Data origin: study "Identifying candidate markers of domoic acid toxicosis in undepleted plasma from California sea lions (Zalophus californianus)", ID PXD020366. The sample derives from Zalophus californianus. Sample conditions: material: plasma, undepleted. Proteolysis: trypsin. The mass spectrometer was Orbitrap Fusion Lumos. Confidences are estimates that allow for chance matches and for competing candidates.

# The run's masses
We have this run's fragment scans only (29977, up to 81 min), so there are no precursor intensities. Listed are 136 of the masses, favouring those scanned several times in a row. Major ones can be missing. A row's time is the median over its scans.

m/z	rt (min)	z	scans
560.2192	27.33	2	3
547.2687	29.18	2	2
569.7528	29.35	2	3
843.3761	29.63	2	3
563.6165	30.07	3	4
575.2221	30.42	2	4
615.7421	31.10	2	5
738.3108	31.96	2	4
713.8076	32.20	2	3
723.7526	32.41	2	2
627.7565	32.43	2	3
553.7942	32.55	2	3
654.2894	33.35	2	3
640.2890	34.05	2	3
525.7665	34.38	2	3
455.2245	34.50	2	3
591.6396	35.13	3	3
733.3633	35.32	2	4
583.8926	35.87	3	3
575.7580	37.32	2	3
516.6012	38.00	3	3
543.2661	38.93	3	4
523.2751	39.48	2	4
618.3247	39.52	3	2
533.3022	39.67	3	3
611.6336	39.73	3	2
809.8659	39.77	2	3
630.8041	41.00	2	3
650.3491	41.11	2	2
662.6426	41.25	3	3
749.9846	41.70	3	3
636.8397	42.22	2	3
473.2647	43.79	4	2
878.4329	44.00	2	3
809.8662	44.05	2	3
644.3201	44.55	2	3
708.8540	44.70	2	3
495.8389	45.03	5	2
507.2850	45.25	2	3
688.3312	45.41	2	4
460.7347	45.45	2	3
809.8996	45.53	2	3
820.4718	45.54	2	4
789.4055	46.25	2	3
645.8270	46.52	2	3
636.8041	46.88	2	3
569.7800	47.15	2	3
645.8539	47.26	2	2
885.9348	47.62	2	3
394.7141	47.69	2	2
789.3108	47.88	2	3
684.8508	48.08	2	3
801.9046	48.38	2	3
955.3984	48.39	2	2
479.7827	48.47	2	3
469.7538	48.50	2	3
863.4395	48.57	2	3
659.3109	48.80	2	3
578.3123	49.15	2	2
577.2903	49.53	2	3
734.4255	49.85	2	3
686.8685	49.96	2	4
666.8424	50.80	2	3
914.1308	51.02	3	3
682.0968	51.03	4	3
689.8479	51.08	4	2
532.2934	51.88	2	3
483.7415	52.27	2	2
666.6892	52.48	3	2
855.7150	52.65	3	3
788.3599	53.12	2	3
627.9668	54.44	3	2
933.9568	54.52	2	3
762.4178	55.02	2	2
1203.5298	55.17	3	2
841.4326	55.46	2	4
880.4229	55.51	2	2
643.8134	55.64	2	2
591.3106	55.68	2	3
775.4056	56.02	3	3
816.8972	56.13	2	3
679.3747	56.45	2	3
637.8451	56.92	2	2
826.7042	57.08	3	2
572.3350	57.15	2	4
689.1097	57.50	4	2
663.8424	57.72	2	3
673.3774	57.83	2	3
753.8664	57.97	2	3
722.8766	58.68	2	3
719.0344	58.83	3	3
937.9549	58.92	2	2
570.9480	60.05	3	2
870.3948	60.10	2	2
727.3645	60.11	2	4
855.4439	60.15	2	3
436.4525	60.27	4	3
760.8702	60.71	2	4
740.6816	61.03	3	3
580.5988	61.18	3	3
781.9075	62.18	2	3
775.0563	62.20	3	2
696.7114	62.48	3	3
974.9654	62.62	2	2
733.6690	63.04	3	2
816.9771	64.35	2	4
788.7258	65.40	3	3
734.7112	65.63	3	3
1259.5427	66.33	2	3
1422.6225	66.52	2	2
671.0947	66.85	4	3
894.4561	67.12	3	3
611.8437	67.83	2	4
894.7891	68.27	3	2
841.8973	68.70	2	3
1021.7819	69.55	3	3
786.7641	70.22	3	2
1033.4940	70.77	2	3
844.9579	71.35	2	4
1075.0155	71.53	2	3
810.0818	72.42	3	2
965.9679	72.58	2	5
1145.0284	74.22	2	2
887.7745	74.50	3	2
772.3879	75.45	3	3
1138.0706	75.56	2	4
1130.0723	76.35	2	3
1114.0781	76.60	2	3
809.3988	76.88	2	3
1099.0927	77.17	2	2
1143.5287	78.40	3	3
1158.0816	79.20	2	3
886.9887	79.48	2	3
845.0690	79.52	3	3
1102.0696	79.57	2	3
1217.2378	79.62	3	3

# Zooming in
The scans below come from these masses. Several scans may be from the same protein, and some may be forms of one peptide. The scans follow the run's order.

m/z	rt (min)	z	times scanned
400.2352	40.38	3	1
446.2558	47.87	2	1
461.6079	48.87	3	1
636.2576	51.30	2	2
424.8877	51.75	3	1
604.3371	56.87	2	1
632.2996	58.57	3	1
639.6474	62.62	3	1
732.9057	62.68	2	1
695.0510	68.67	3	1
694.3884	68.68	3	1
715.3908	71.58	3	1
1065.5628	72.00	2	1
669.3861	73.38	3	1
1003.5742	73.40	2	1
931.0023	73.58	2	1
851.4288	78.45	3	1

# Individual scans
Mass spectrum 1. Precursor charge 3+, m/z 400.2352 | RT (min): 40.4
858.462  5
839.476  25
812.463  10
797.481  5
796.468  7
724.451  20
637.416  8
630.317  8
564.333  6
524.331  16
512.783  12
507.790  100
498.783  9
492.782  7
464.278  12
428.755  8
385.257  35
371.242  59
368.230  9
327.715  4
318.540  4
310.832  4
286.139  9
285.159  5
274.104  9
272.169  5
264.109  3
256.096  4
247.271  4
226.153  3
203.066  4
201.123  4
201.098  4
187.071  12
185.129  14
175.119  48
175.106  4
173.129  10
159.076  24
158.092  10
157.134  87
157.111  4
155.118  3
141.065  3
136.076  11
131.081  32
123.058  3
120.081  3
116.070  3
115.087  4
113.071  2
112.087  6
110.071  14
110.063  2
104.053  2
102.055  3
Annotation: 507.790 -> y9++, 157.134 -> a2, 371.242 -> y6++, 175.119 -> y1, 385.257 -> y3, 131.081 -> int SA-CO, 839.476 -> y7-NH3, 159.076 -> int SA, 724.451 -> y6-NH3, 524.331 -> y4-NH3, 185.129 -> b2, 464.278 -> y8++, 187.071 -> int AD, 173.129 -> int LS-CO, 158.092 -> y1-NH3, 274.104 -> int SAD, 368.230 -> y3-NH3, 498.783 -> y9-H2O++, 637.416 -> y5-NH3, 428.755 -> y7++, 112.087 -> immonium R-NH3, 564.333 -> y10++, 157.111 -> y1-H2O, 203.066 -> int DS, 256.096 -> int SAD-H2O, 201.123 -> int LS, 141.065 -> int SA-H2O
Proposed sequence: ALSADSLRPLR (prob. 99%)

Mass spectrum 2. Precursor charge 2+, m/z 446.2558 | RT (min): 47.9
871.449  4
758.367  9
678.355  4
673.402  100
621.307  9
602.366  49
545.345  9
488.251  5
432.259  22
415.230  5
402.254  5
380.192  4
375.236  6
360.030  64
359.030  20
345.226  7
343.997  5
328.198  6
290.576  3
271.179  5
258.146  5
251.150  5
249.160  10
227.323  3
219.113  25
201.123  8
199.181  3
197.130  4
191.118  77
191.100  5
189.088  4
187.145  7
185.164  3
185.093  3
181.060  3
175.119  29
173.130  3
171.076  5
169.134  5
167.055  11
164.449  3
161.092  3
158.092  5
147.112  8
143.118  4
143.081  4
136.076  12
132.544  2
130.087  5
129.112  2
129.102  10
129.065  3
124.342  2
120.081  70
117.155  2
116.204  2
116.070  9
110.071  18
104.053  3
Annotation: 673.402 -> y7, 191.118 -> a2, 120.081 -> immonium F, 602.366 -> y6, 175.119 -> y1, 219.113 -> b2, 432.259 -> y4, 545.345 -> y5, 201.123 -> int LS, 345.226 -> y3, 328.198 -> y3-NH3, 271.179 -> y2-NH3, 158.092 -> y1-NH3, 258.146 -> int GLS, 415.230 -> y4-NH3, 173.130 -> int LS-CO, 129.065 -> int AG
Proposed sequence: AFAGLSGLR (prob. 99%)

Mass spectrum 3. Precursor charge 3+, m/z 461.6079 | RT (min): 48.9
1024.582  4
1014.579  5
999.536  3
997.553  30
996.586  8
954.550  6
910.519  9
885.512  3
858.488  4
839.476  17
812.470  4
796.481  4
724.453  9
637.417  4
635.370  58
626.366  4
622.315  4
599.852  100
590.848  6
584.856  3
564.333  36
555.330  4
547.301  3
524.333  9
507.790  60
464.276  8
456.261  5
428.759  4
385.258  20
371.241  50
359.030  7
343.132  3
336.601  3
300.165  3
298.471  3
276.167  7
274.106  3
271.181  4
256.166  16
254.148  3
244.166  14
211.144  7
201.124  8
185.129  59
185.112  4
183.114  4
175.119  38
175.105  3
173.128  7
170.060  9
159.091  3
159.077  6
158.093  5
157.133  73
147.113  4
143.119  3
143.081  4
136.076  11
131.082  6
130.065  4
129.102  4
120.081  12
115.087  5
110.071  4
Relative to scan 1, the neutral mass is about 184.12 Da heavier. The peaks in common include that scan's y1, y3, y6++, y7++, y8++, y9++ and y10++.
Annotation: 599.852 -> y11++, 157.133 -> a2, 507.790 -> y9++, 185.129 -> b2, 635.370 -> y12++, 371.241 -> y6++, 175.119 -> y1, 564.333 -> y10++, 997.553 -> y9-NH3, 385.258 -> y3, 839.476 -> y7-NH3, 256.166 -> b3, 724.453 -> y6-NH3, 524.333 -> y4-NH3, 910.519 -> y8-NH3, 201.124 -> int LS, 464.276 -> y8++, 173.128 -> int LS-CO, 211.144 -> int PL, 159.077 -> int SA, 131.082 -> int SA-CO, 590.848 -> y11-H2O++, 115.087 -> int AA-CO, 158.093 -> y1-NH3, 1014.579 -> y9, 428.759 -> y7++, 143.081 -> int AA, 626.366 -> y12-H2O++, 637.417 -> y5-NH3, 555.330 -> y10-H2O++, 271.181 -> y4++, 183.114 -> int LS-H2O, 274.106 -> int SAD
Proposed sequence: LAALSADSLRPLR (prob. 99%)

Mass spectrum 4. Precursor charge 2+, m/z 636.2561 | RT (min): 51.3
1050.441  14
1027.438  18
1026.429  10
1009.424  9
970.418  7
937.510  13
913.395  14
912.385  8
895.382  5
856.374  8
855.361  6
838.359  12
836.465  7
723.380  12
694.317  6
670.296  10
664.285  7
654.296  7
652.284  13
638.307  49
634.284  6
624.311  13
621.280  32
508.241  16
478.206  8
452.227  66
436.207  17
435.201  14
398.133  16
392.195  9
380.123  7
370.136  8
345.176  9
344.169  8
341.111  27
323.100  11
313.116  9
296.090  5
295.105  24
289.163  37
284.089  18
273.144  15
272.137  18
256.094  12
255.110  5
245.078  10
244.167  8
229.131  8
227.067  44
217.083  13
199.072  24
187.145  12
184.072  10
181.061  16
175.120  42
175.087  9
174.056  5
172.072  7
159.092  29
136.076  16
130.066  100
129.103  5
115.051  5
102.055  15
Annotation: 227.067 -> b2-H2O, 175.120 -> y1, 341.111 -> b4-H2O, 1027.438 -> y11, 284.089 -> b3-H2O, 398.133 -> b5-H2O, 102.055 -> a1, 913.395 -> y9, 217.083 -> a2, 652.284 -> y6, 838.359 -> y8-H2O, 245.078 -> b2, 1009.424 -> y11-H2O, 856.374 -> y8, 970.418 -> y10, 172.072 -> int GGG, 895.382 -> y9-H2O
Proposed sequence: EDGGGFGGGSEM[+15.9949]R (prob. 80%)

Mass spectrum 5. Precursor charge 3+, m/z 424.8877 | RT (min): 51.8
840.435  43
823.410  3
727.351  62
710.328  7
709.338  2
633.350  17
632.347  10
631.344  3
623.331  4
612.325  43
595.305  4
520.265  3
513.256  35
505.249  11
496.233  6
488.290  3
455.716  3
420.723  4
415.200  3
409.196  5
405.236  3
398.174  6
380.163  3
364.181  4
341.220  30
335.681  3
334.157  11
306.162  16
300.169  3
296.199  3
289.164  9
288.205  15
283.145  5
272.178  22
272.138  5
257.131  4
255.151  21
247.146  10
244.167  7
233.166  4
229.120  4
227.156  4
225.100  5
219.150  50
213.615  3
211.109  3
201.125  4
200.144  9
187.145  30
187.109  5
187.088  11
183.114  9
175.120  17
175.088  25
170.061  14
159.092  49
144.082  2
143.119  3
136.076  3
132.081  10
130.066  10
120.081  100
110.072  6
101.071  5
Annotation: 120.081 -> immonium F, 727.351 -> y6, 219.150 -> a2, 159.092 -> immonium W, 612.325 -> y5, 840.435 -> y7, 513.256 -> y4, 175.120 -> y1, 306.162 -> int FW-CO, 505.249 -> y8-NH3++, 334.157 -> int FW, 247.146 -> b2, 289.164 -> y2, 710.328 -> y6-NH3, 496.233 -> y4-NH3, 110.072 -> immonium H, 187.109 -> int VS, 272.138 -> y2-NH3, 409.196 -> y3-NH3, 225.100 -> int SH, 201.125 -> int LD-CO, 229.120 -> int LD, 420.723 -> y7++, 364.181 -> y6++, 257.131 -> y4++, 823.410 -> y7-NH3, 213.615 -> y3++, 415.200 -> int WLD, 709.338 -> y6-H2O
Proposed sequence: VFWLDVSHNR (prob. 99%)

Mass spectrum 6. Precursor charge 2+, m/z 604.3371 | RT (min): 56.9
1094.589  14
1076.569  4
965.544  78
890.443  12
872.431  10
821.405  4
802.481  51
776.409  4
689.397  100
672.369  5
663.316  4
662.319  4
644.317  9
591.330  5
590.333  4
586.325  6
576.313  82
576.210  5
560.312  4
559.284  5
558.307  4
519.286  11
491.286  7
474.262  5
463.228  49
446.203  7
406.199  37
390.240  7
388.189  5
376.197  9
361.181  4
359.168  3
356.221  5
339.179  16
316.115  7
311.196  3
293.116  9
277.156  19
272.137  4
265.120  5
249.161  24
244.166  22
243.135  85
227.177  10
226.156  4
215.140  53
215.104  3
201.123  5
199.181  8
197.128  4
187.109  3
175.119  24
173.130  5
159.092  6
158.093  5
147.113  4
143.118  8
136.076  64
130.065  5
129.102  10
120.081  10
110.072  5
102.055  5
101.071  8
Annotation: 689.397 -> y6, 243.135 -> b2, 576.313 -> y5, 965.544 -> y8, 136.076 -> immonium Y, 215.140 -> a2, 802.481 -> y7, 463.228 -> y4, 406.199 -> b3, 249.161 -> int YL-CO, 175.119 -> y1, 277.156 -> int YL, 1094.589 -> y9, 519.286 -> b4, 227.177 -> int LL, 376.197 -> y3, 293.116 -> int EY, 199.181 -> int LL-CO, 390.240 -> int YLL, 491.286 -> a4, 446.203 -> y4-NH3, 102.055 -> immonium E, 173.130 -> int LS-CO, 265.120 -> int EY-CO, 559.284 -> y5-NH3, 672.369 -> y6-NH3, 201.123 -> int LS, 388.189 -> b3-H2O, 158.093 -> y1-NH3, 558.307 -> y5-H2O, 272.137 -> y2-NH3, 1076.569 -> y9-H2O, 359.168 -> y3-NH3
Proposed sequence: LEYLLLSSNR (prob. 99%)

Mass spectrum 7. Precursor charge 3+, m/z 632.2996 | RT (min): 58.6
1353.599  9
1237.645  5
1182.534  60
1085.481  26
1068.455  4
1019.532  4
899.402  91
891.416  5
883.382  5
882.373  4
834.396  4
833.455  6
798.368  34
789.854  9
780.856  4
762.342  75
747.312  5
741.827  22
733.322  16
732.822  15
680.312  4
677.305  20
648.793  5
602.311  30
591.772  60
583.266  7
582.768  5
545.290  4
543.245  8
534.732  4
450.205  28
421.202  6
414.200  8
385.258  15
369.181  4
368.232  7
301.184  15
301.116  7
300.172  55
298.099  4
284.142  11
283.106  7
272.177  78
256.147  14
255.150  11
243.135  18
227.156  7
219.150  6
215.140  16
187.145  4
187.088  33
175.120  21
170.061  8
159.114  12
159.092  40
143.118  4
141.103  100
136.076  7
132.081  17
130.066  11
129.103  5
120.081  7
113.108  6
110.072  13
Annotation: 899.402 -> y7, 272.177 -> a2, 762.342 -> y6, 591.772 -> y9++, 1182.534 -> y9, 300.172 -> b2, 159.092 -> immonium W, 798.368 -> y13++, 602.311 -> y5, 450.205 -> y7++, 1085.481 -> y8, 741.827 -> y12++, 175.120 -> y1, 677.305 -> y11++, 243.135 -> int LE, 733.322 -> y12-H2O++ isotope, 215.140 -> int LE-CO, 732.822 -> y12-H2O++, 385.258 -> y3, 256.147 -> int PW-CO, 110.072 -> immonium H, 284.142 -> int PW, 789.854 -> y13-NH3++, 1353.599 -> y11, 414.200 -> int LEGN, 543.245 -> y8++, 301.116 -> int EGN, 283.106 -> int EGN-H2O, 368.232 -> y3-NH3, 421.202 -> int PWH, 891.416 -> y14++, 747.312 -> b12-NH3++, 648.793 -> y10++, 534.732 -> y8-NH3++, 545.290 -> y4, 882.373 -> y7-NH3, 298.099 -> int HC[+57.0215], 1068.455 -> y8-NH3
Proposed sequence: LWLEGNPWHC[+57.0215]GC[+57.0215]PLR (prob. 99%)

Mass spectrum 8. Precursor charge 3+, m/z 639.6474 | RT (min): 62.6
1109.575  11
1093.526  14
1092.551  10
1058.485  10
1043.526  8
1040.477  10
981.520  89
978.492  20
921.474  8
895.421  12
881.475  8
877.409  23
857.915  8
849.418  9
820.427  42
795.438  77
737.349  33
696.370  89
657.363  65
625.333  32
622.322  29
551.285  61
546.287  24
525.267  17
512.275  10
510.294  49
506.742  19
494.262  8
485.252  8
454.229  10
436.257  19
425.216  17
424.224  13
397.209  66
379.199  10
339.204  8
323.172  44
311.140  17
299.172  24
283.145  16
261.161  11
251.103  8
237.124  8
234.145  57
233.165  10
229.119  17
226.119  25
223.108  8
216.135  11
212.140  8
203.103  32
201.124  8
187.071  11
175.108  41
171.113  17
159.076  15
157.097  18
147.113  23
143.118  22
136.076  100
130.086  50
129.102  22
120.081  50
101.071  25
Annotation: nothing assigned
Proposed sequence: no peptide assigned

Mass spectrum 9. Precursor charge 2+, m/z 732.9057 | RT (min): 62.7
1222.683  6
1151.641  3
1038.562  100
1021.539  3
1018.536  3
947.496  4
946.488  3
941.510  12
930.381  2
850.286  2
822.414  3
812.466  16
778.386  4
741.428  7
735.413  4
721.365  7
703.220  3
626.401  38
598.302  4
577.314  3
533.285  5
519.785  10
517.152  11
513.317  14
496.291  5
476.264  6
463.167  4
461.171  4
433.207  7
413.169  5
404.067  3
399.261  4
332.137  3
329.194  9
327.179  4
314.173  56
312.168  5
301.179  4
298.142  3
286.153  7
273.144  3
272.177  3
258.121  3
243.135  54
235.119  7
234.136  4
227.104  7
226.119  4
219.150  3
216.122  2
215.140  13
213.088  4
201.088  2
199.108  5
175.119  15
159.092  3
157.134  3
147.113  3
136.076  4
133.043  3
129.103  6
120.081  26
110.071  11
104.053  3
Annotation: 1038.562 -> y9, 314.173 -> b3, 243.135 -> b2, 626.401 -> y5, 812.466 -> y7, 175.119 -> y1, 513.317 -> y4, 215.140 -> a2, 941.510 -> y8, 519.785 -> y9++, 741.428 -> y6, 227.104 -> int PE, 1222.683 -> y11, 199.108 -> int PE-CO, 413.169 -> int PEAD, 496.291 -> y4-NH3, 226.119 -> int PQ, 1021.539 -> y9-NH3, 1151.641 -> y10, 298.142 -> int PEA, 201.088 -> int EA
Proposed sequence: LEALPEADLPQLR (prob. 99%)

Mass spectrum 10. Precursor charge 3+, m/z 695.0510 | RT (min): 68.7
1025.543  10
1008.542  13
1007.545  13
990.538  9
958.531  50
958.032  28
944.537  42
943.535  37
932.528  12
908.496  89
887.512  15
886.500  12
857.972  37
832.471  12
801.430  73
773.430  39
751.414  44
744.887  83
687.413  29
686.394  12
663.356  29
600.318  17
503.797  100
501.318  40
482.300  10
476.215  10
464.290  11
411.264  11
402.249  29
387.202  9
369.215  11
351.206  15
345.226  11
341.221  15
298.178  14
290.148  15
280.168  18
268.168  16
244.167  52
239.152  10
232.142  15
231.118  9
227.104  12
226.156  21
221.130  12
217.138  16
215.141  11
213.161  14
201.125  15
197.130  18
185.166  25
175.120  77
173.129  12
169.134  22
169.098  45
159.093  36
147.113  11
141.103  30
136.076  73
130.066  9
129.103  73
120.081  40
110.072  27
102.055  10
Annotation: 908.496 -> y18-NH3++, 175.120 -> y1, 944.537 -> y9 isotope, 120.081 -> immonium F, 773.430 -> y7, 943.535 -> y9, 110.072 -> immonium H, 600.318 -> b5, 268.168 -> int PGL, 341.221 -> int NLL, 232.142 -> y2, 1008.542 -> b10-H2O isotope, 1007.545 -> b10-H2O, 221.130 -> a2, 686.394 -> y6, 886.500 -> y8, 345.226 -> y3, 369.215 -> int TPGL, 1025.543 -> b10
Proposed sequence: TFLHTPGLASLGLSNNLLGR at M+2 (prob. 90%)

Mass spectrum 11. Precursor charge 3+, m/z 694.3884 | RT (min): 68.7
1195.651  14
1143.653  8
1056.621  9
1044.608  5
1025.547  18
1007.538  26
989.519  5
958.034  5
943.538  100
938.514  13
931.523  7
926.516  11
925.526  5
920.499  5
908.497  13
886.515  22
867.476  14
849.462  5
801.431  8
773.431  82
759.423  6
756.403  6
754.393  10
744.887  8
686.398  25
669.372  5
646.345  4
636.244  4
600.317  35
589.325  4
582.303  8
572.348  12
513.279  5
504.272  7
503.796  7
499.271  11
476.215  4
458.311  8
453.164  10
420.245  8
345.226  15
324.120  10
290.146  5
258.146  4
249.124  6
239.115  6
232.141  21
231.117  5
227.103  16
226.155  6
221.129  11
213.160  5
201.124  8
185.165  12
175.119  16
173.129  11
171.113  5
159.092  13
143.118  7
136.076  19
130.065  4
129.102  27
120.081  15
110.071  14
Annotation: 943.538 -> y9, 773.431 -> y7, 600.317 -> b5, 1007.538 -> b10-H2O, 686.398 -> y6, 886.515 -> y8, 232.141 -> y2, 1025.547 -> b10, 175.119 -> y1, 120.081 -> immonium F, 345.226 -> y3, 867.476 -> b8, 110.071 -> immonium H, 1195.651 -> b12, 938.514 -> b9, 926.516 -> y9-NH3, 221.129 -> a2, 499.271 -> b4, 173.129 -> int SL-CO, 754.393 -> b7, 1056.621 -> y10, 1143.653 -> y11, 201.124 -> int SL, 582.303 -> b5-H2O, 458.311 -> y4, 504.272 -> b10-H2O++, 143.118 -> int GL-CO, 756.403 -> y7-NH3, 249.124 -> b2, 239.115 -> int HT, 849.462 -> b8-H2O, 920.499 -> b9-H2O, 171.113 -> int GL, 231.117 -> b2-H2O, 669.372 -> y6-NH3, 513.279 -> b10++, 258.146 -> int SLG, 589.325 -> b12-H2O++
Proposed sequence: TFLHTPGLASLGLSNNLLGR (prob. 99%)

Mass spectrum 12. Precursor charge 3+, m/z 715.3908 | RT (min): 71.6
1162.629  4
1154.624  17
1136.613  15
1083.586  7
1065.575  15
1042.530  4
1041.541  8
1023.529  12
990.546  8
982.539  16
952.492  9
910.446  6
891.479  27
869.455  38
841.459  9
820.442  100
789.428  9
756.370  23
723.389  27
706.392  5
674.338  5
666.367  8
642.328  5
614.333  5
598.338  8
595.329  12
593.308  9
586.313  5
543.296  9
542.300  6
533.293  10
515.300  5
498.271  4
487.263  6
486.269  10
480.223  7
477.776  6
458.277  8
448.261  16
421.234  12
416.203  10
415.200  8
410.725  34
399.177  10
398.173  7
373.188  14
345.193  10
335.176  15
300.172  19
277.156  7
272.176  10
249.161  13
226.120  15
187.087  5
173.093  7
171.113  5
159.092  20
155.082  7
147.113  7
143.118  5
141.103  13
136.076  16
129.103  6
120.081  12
Annotation: 820.442 -> y8, 869.455 -> b7, 410.725 -> y8++, 723.389 -> y7, 891.479 -> y9, 756.370 -> b6, 1154.624 -> b10, 982.539 -> b8, 448.261 -> y4, 136.076 -> immonium Y, 1136.613 -> b10-H2O, 1065.575 -> b9-H2O, 335.176 -> y3, 226.120 -> int APG, 373.188 -> int PGAF, 249.161 -> a2, 595.329 -> y5, 120.081 -> immonium F, 533.293 -> b9-H2O++, 543.296 -> int PGAFLG, 841.459 -> a7, 666.367 -> y6, 990.546 -> y10, 147.113 -> y1, 277.156 -> b2, 1083.586 -> b9, 155.082 -> int PG, 480.223 -> int LDHN, 173.093 -> int TA, 542.300 -> b9++, 129.103 -> y1-H2O, 171.113 -> int AV, 642.328 -> b5, 614.333 -> a5, 143.118 -> int AV-CO, 1162.629 -> y12
Proposed sequence: LYLDHNLITAVAPGAFLGMK (prob. 99%)

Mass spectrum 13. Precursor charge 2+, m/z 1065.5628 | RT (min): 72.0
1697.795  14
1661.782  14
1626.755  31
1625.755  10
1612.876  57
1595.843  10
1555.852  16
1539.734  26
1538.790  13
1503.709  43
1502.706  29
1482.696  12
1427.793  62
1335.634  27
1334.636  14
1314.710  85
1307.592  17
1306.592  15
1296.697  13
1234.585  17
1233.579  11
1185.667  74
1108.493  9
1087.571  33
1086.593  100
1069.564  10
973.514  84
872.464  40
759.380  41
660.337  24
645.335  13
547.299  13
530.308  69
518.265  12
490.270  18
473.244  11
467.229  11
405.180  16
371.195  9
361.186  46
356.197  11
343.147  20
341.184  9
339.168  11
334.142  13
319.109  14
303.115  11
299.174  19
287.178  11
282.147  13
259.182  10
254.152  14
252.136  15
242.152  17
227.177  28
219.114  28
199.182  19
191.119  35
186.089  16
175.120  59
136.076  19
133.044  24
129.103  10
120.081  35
Annotation: 1086.593 -> y9, 1314.710 -> y11, 973.514 -> y8, 1185.667 -> y10, 530.308 -> y4, 1427.793 -> y12, 175.120 -> y1, 1612.876 -> y14, 759.380 -> y6, 872.464 -> y7, 120.081 -> immonium F, 191.119 -> a2, 219.114 -> b2, 299.174 -> int LGQ, 490.270 -> a5, 242.152 -> int QL, 186.089 -> int GQ, 405.180 -> b4, 1555.852 -> y13, 645.335 -> y5, 1296.697 -> y11-H2O, 334.142 -> int FEG, 518.265 -> b5, 356.197 -> int NQI, 1595.843 -> y14-NH3, 1069.564 -> y9-NH3, 371.195 -> int QLE
Proposed sequence: AFEGLGQLEVLTLNDNQIR (prob. 99%)

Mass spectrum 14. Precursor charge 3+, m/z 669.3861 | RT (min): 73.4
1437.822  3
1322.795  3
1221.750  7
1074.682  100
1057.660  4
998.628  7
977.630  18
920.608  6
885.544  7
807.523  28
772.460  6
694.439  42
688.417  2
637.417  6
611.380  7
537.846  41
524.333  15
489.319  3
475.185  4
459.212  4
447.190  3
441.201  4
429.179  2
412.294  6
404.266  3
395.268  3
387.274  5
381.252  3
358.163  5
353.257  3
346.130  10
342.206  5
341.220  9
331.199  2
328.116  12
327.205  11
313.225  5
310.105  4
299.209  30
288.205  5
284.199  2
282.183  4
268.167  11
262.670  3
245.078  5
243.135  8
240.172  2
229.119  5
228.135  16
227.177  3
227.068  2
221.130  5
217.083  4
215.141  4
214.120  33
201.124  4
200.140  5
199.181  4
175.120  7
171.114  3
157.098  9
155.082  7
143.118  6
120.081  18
Annotation: 1074.682 -> y10, 694.439 -> y6, 537.846 -> y10++, 214.120 -> b3, 299.209 -> a4, 807.523 -> y7, 977.630 -> y9, 120.081 -> immonium F, 228.135 -> int GGL, 524.333 -> y4, 268.167 -> int PGL, 327.205 -> b4, 341.220 -> int GGLL, 157.098 -> b2, 243.135 -> int LE, 1221.750 -> y11, 611.380 -> y11++, 175.120 -> y1, 155.082 -> int PG, 920.608 -> y8, 143.118 -> int GL-CO, 637.417 -> y5, 288.205 -> y2, 387.274 -> y3, 358.163 -> int LED, 245.078 -> int ED, 199.181 -> int LL-CO, 217.083 -> int DT, 459.212 -> int LEDT, 1057.660 -> y10-NH3, 215.141 -> int LE-CO, 381.252 -> int PGLL, 227.177 -> int LL, 404.266 -> y7++, 1437.822 -> y13, 489.319 -> y9++, 171.114 -> int GL, 1322.795 -> y12, 262.670 -> y4++, 284.199 -> int GLL, 227.068 -> int ED-H2O
Proposed sequence: VGGLLEDTFPGLLGLHVLR (prob. 99%)

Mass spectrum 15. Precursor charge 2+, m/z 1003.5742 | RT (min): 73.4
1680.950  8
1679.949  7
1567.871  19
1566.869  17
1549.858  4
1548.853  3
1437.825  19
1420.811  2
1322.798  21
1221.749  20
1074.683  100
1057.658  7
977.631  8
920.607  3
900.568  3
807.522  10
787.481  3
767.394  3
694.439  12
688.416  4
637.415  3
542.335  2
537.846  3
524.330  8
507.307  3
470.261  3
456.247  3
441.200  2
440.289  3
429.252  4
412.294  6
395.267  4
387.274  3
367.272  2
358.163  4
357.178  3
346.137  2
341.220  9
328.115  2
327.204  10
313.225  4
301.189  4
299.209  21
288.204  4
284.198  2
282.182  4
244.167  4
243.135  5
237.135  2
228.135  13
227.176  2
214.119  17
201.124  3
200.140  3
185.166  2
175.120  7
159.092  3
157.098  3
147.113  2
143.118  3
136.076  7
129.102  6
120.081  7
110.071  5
The same neutral mass as scan 14, at another charge and at about the same time. Recurring here: scan 14's y7, y8, y9, y10, y10++, y11, y12 and y13.
Annotation: 1074.683 -> y10, 1322.798 -> y12, 299.209 -> a4, 1221.749 -> y11, 1567.871 -> y14 isotope, 1437.825 -> y13, 214.119 -> b3, 1566.869 -> y14, 228.135 -> int GGL, 694.439 -> y6, 807.522 -> y7, 327.204 -> b4, 341.220 -> int GGLL, 977.631 -> y9, 1680.950 -> y15 isotope, 524.330 -> y4, 1057.658 -> y10-NH3, 120.081 -> immonium F, 175.120 -> y1, 1679.949 -> y15, 412.294 -> a5, 129.102 -> a2, 243.135 -> int LE, 110.071 -> immonium H, 1549.858 -> y14-H2O isotope, 288.204 -> y2, 358.163 -> int LED, 1548.853 -> y14-H2O, 537.846 -> y10++, 440.289 -> b5, 507.307 -> y4-NH3, 920.607 -> y8, 387.274 -> y3, 767.394 -> b8-H2O, 157.098 -> b2, 637.415 -> y5, 1420.811 -> y13-NH3, 284.198 -> int GLL, 237.135 -> int HV, 227.176 -> int LL
Proposed sequence: VGGLLEDTFPGLLGLHVLR (prob. 99%)

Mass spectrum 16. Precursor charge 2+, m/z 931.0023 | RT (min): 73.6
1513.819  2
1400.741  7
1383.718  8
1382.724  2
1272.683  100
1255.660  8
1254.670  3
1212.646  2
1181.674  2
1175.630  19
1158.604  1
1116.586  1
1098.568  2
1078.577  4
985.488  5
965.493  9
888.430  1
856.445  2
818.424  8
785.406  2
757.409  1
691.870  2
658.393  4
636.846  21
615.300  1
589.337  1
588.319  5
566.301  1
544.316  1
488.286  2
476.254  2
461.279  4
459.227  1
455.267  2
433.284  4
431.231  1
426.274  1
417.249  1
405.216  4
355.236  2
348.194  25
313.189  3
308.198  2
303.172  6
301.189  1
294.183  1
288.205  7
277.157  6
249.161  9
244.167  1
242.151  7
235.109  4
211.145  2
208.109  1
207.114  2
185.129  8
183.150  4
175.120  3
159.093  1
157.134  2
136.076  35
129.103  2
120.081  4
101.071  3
Annotation: 1272.683 -> y11, 136.076 -> immonium Y, 348.194 -> b3, 636.846 -> y11++, 1175.630 -> y10, 965.493 -> y8, 249.161 -> int YL-CO, 185.129 -> b2, 818.424 -> y7, 1255.660 -> y11-NH3, 1383.718 -> y12-NH3, 242.151 -> int LQ, 1400.741 -> y12, 288.205 -> y2, 277.157 -> int YL, 588.319 -> y10++, 405.216 -> int YLQ, 658.393 -> y6, 235.109 -> int AY, 120.081 -> immonium F, 1078.577 -> y9, 433.284 -> a4, 183.150 -> int PL-CO, 461.279 -> b4, 1254.670 -> y11-H2O, 175.120 -> y1, 101.071 -> immonium Q, 157.134 -> a2, 211.145 -> int PL, 476.254 -> int AYLQ, 207.114 -> int AY-CO, 488.286 -> y4, 1513.819 -> y13, 308.198 -> int PPL, 455.267 -> int PPLF, 1382.724 -> y12-H2O, 691.870 -> y12-H2O++, 417.249 -> y3, 615.300 -> int PPLFC[+57.0215], 589.337 -> b5, 1158.604 -> y10-NH3
Proposed sequence: LAYLQPPLFC[+57.0215]GLAELR (prob. 99%)

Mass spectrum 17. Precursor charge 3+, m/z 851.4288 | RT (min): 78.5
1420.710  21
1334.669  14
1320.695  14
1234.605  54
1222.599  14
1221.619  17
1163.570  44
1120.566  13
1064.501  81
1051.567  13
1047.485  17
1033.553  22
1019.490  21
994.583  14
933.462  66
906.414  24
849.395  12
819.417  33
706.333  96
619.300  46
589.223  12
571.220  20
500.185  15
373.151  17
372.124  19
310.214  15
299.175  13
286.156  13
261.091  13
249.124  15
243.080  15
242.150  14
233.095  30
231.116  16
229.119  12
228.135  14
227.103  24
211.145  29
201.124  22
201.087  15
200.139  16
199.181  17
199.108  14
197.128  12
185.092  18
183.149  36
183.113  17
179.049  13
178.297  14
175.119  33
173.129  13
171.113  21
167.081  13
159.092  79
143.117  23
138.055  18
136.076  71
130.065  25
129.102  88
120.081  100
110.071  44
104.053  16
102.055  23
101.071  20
Annotation: 120.081 -> immonium F, 706.333 -> y6, 1064.501 -> y9, 933.462 -> y8, 1234.605 -> y11, 619.300 -> y5, 1163.570 -> y10, 819.417 -> y7, 175.119 -> y1, 233.095 -> a2, 906.414 -> b9, 102.055 -> a1, 143.117 -> int LG-CO, 201.124 -> int LS, 171.113 -> int LG, 1019.490 -> b10, 1420.710 -> y13, 571.220 -> b6-H2O, 372.124 -> b3-H2O, 183.113 -> int LS-H2O, 104.053 -> immonium M, 231.116 -> int VM, 200.139 -> int NL-CO, 243.080 -> b2-H2O, 500.185 -> b5-H2O, 201.087 -> int EA, 228.135 -> int NL, 261.091 -> b2, 173.129 -> int LS-CO
Proposed sequence: EMEAGAFLGLLSVAVMNLSGNC[+57.0215]LR (prob. 99%)

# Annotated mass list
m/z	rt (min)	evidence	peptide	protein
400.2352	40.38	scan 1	ALSADSLRPLR	IGFALS
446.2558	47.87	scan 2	AFAGLSGLR	IGFALS
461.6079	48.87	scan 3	LAALSADSLRPLR	IGFALS
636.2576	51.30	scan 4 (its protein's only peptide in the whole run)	EDGGGFGGGSEM[+15.9949]R (uncertain)	CD1D, if the peptide is right (rests on one peptide)
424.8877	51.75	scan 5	VFWLDVSHNR	IGFALS
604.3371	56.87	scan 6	LEYLLLSSNR	IGFALS
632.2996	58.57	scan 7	LWLEGNPWHC[+57.0215]GC[+57.0215]PLR	IGFALS
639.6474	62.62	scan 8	unlabelled	-
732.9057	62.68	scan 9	LEALPEADLPQLR	IGFALS
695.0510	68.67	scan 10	TFLHTPGLASLGLSNNLLGR at M+2	IGFALS
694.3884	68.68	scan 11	TFLHTPGLASLGLSNNLLGR	IGFALS
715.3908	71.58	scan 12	LYLDHNLITAVAPGAFLGMK	IGFALS
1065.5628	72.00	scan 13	AFEGLGQLEVLTLNDNQIR	IGFALS
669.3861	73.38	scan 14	VGGLLEDTFPGLLGLHVLR	IGFALS
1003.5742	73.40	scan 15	VGGLLEDTFPGLLGLHVLR	IGFALS
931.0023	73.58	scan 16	LAYLQPPLFC[+57.0215]GLAELR	IGFALS
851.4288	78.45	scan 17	EMEAGAFLGLLSVAVMNLSGNC[+57.0215]LR	IGFALS

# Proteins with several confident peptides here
- Scans 1, 2, 3, 5, 6, 7, 9, 10, 11, 12, 13, 14, 15, 16 and 17: 13 peptides of Insulin-like growth factor-binding protein complex acid labile subunit (IGFALS, A0A6J2ELT7). These scans cover residues 191-210, 256-271, 297-316, 328-346, 383-425, 455-463, 510-532, 534-556 and 578-592 of its 652 residues.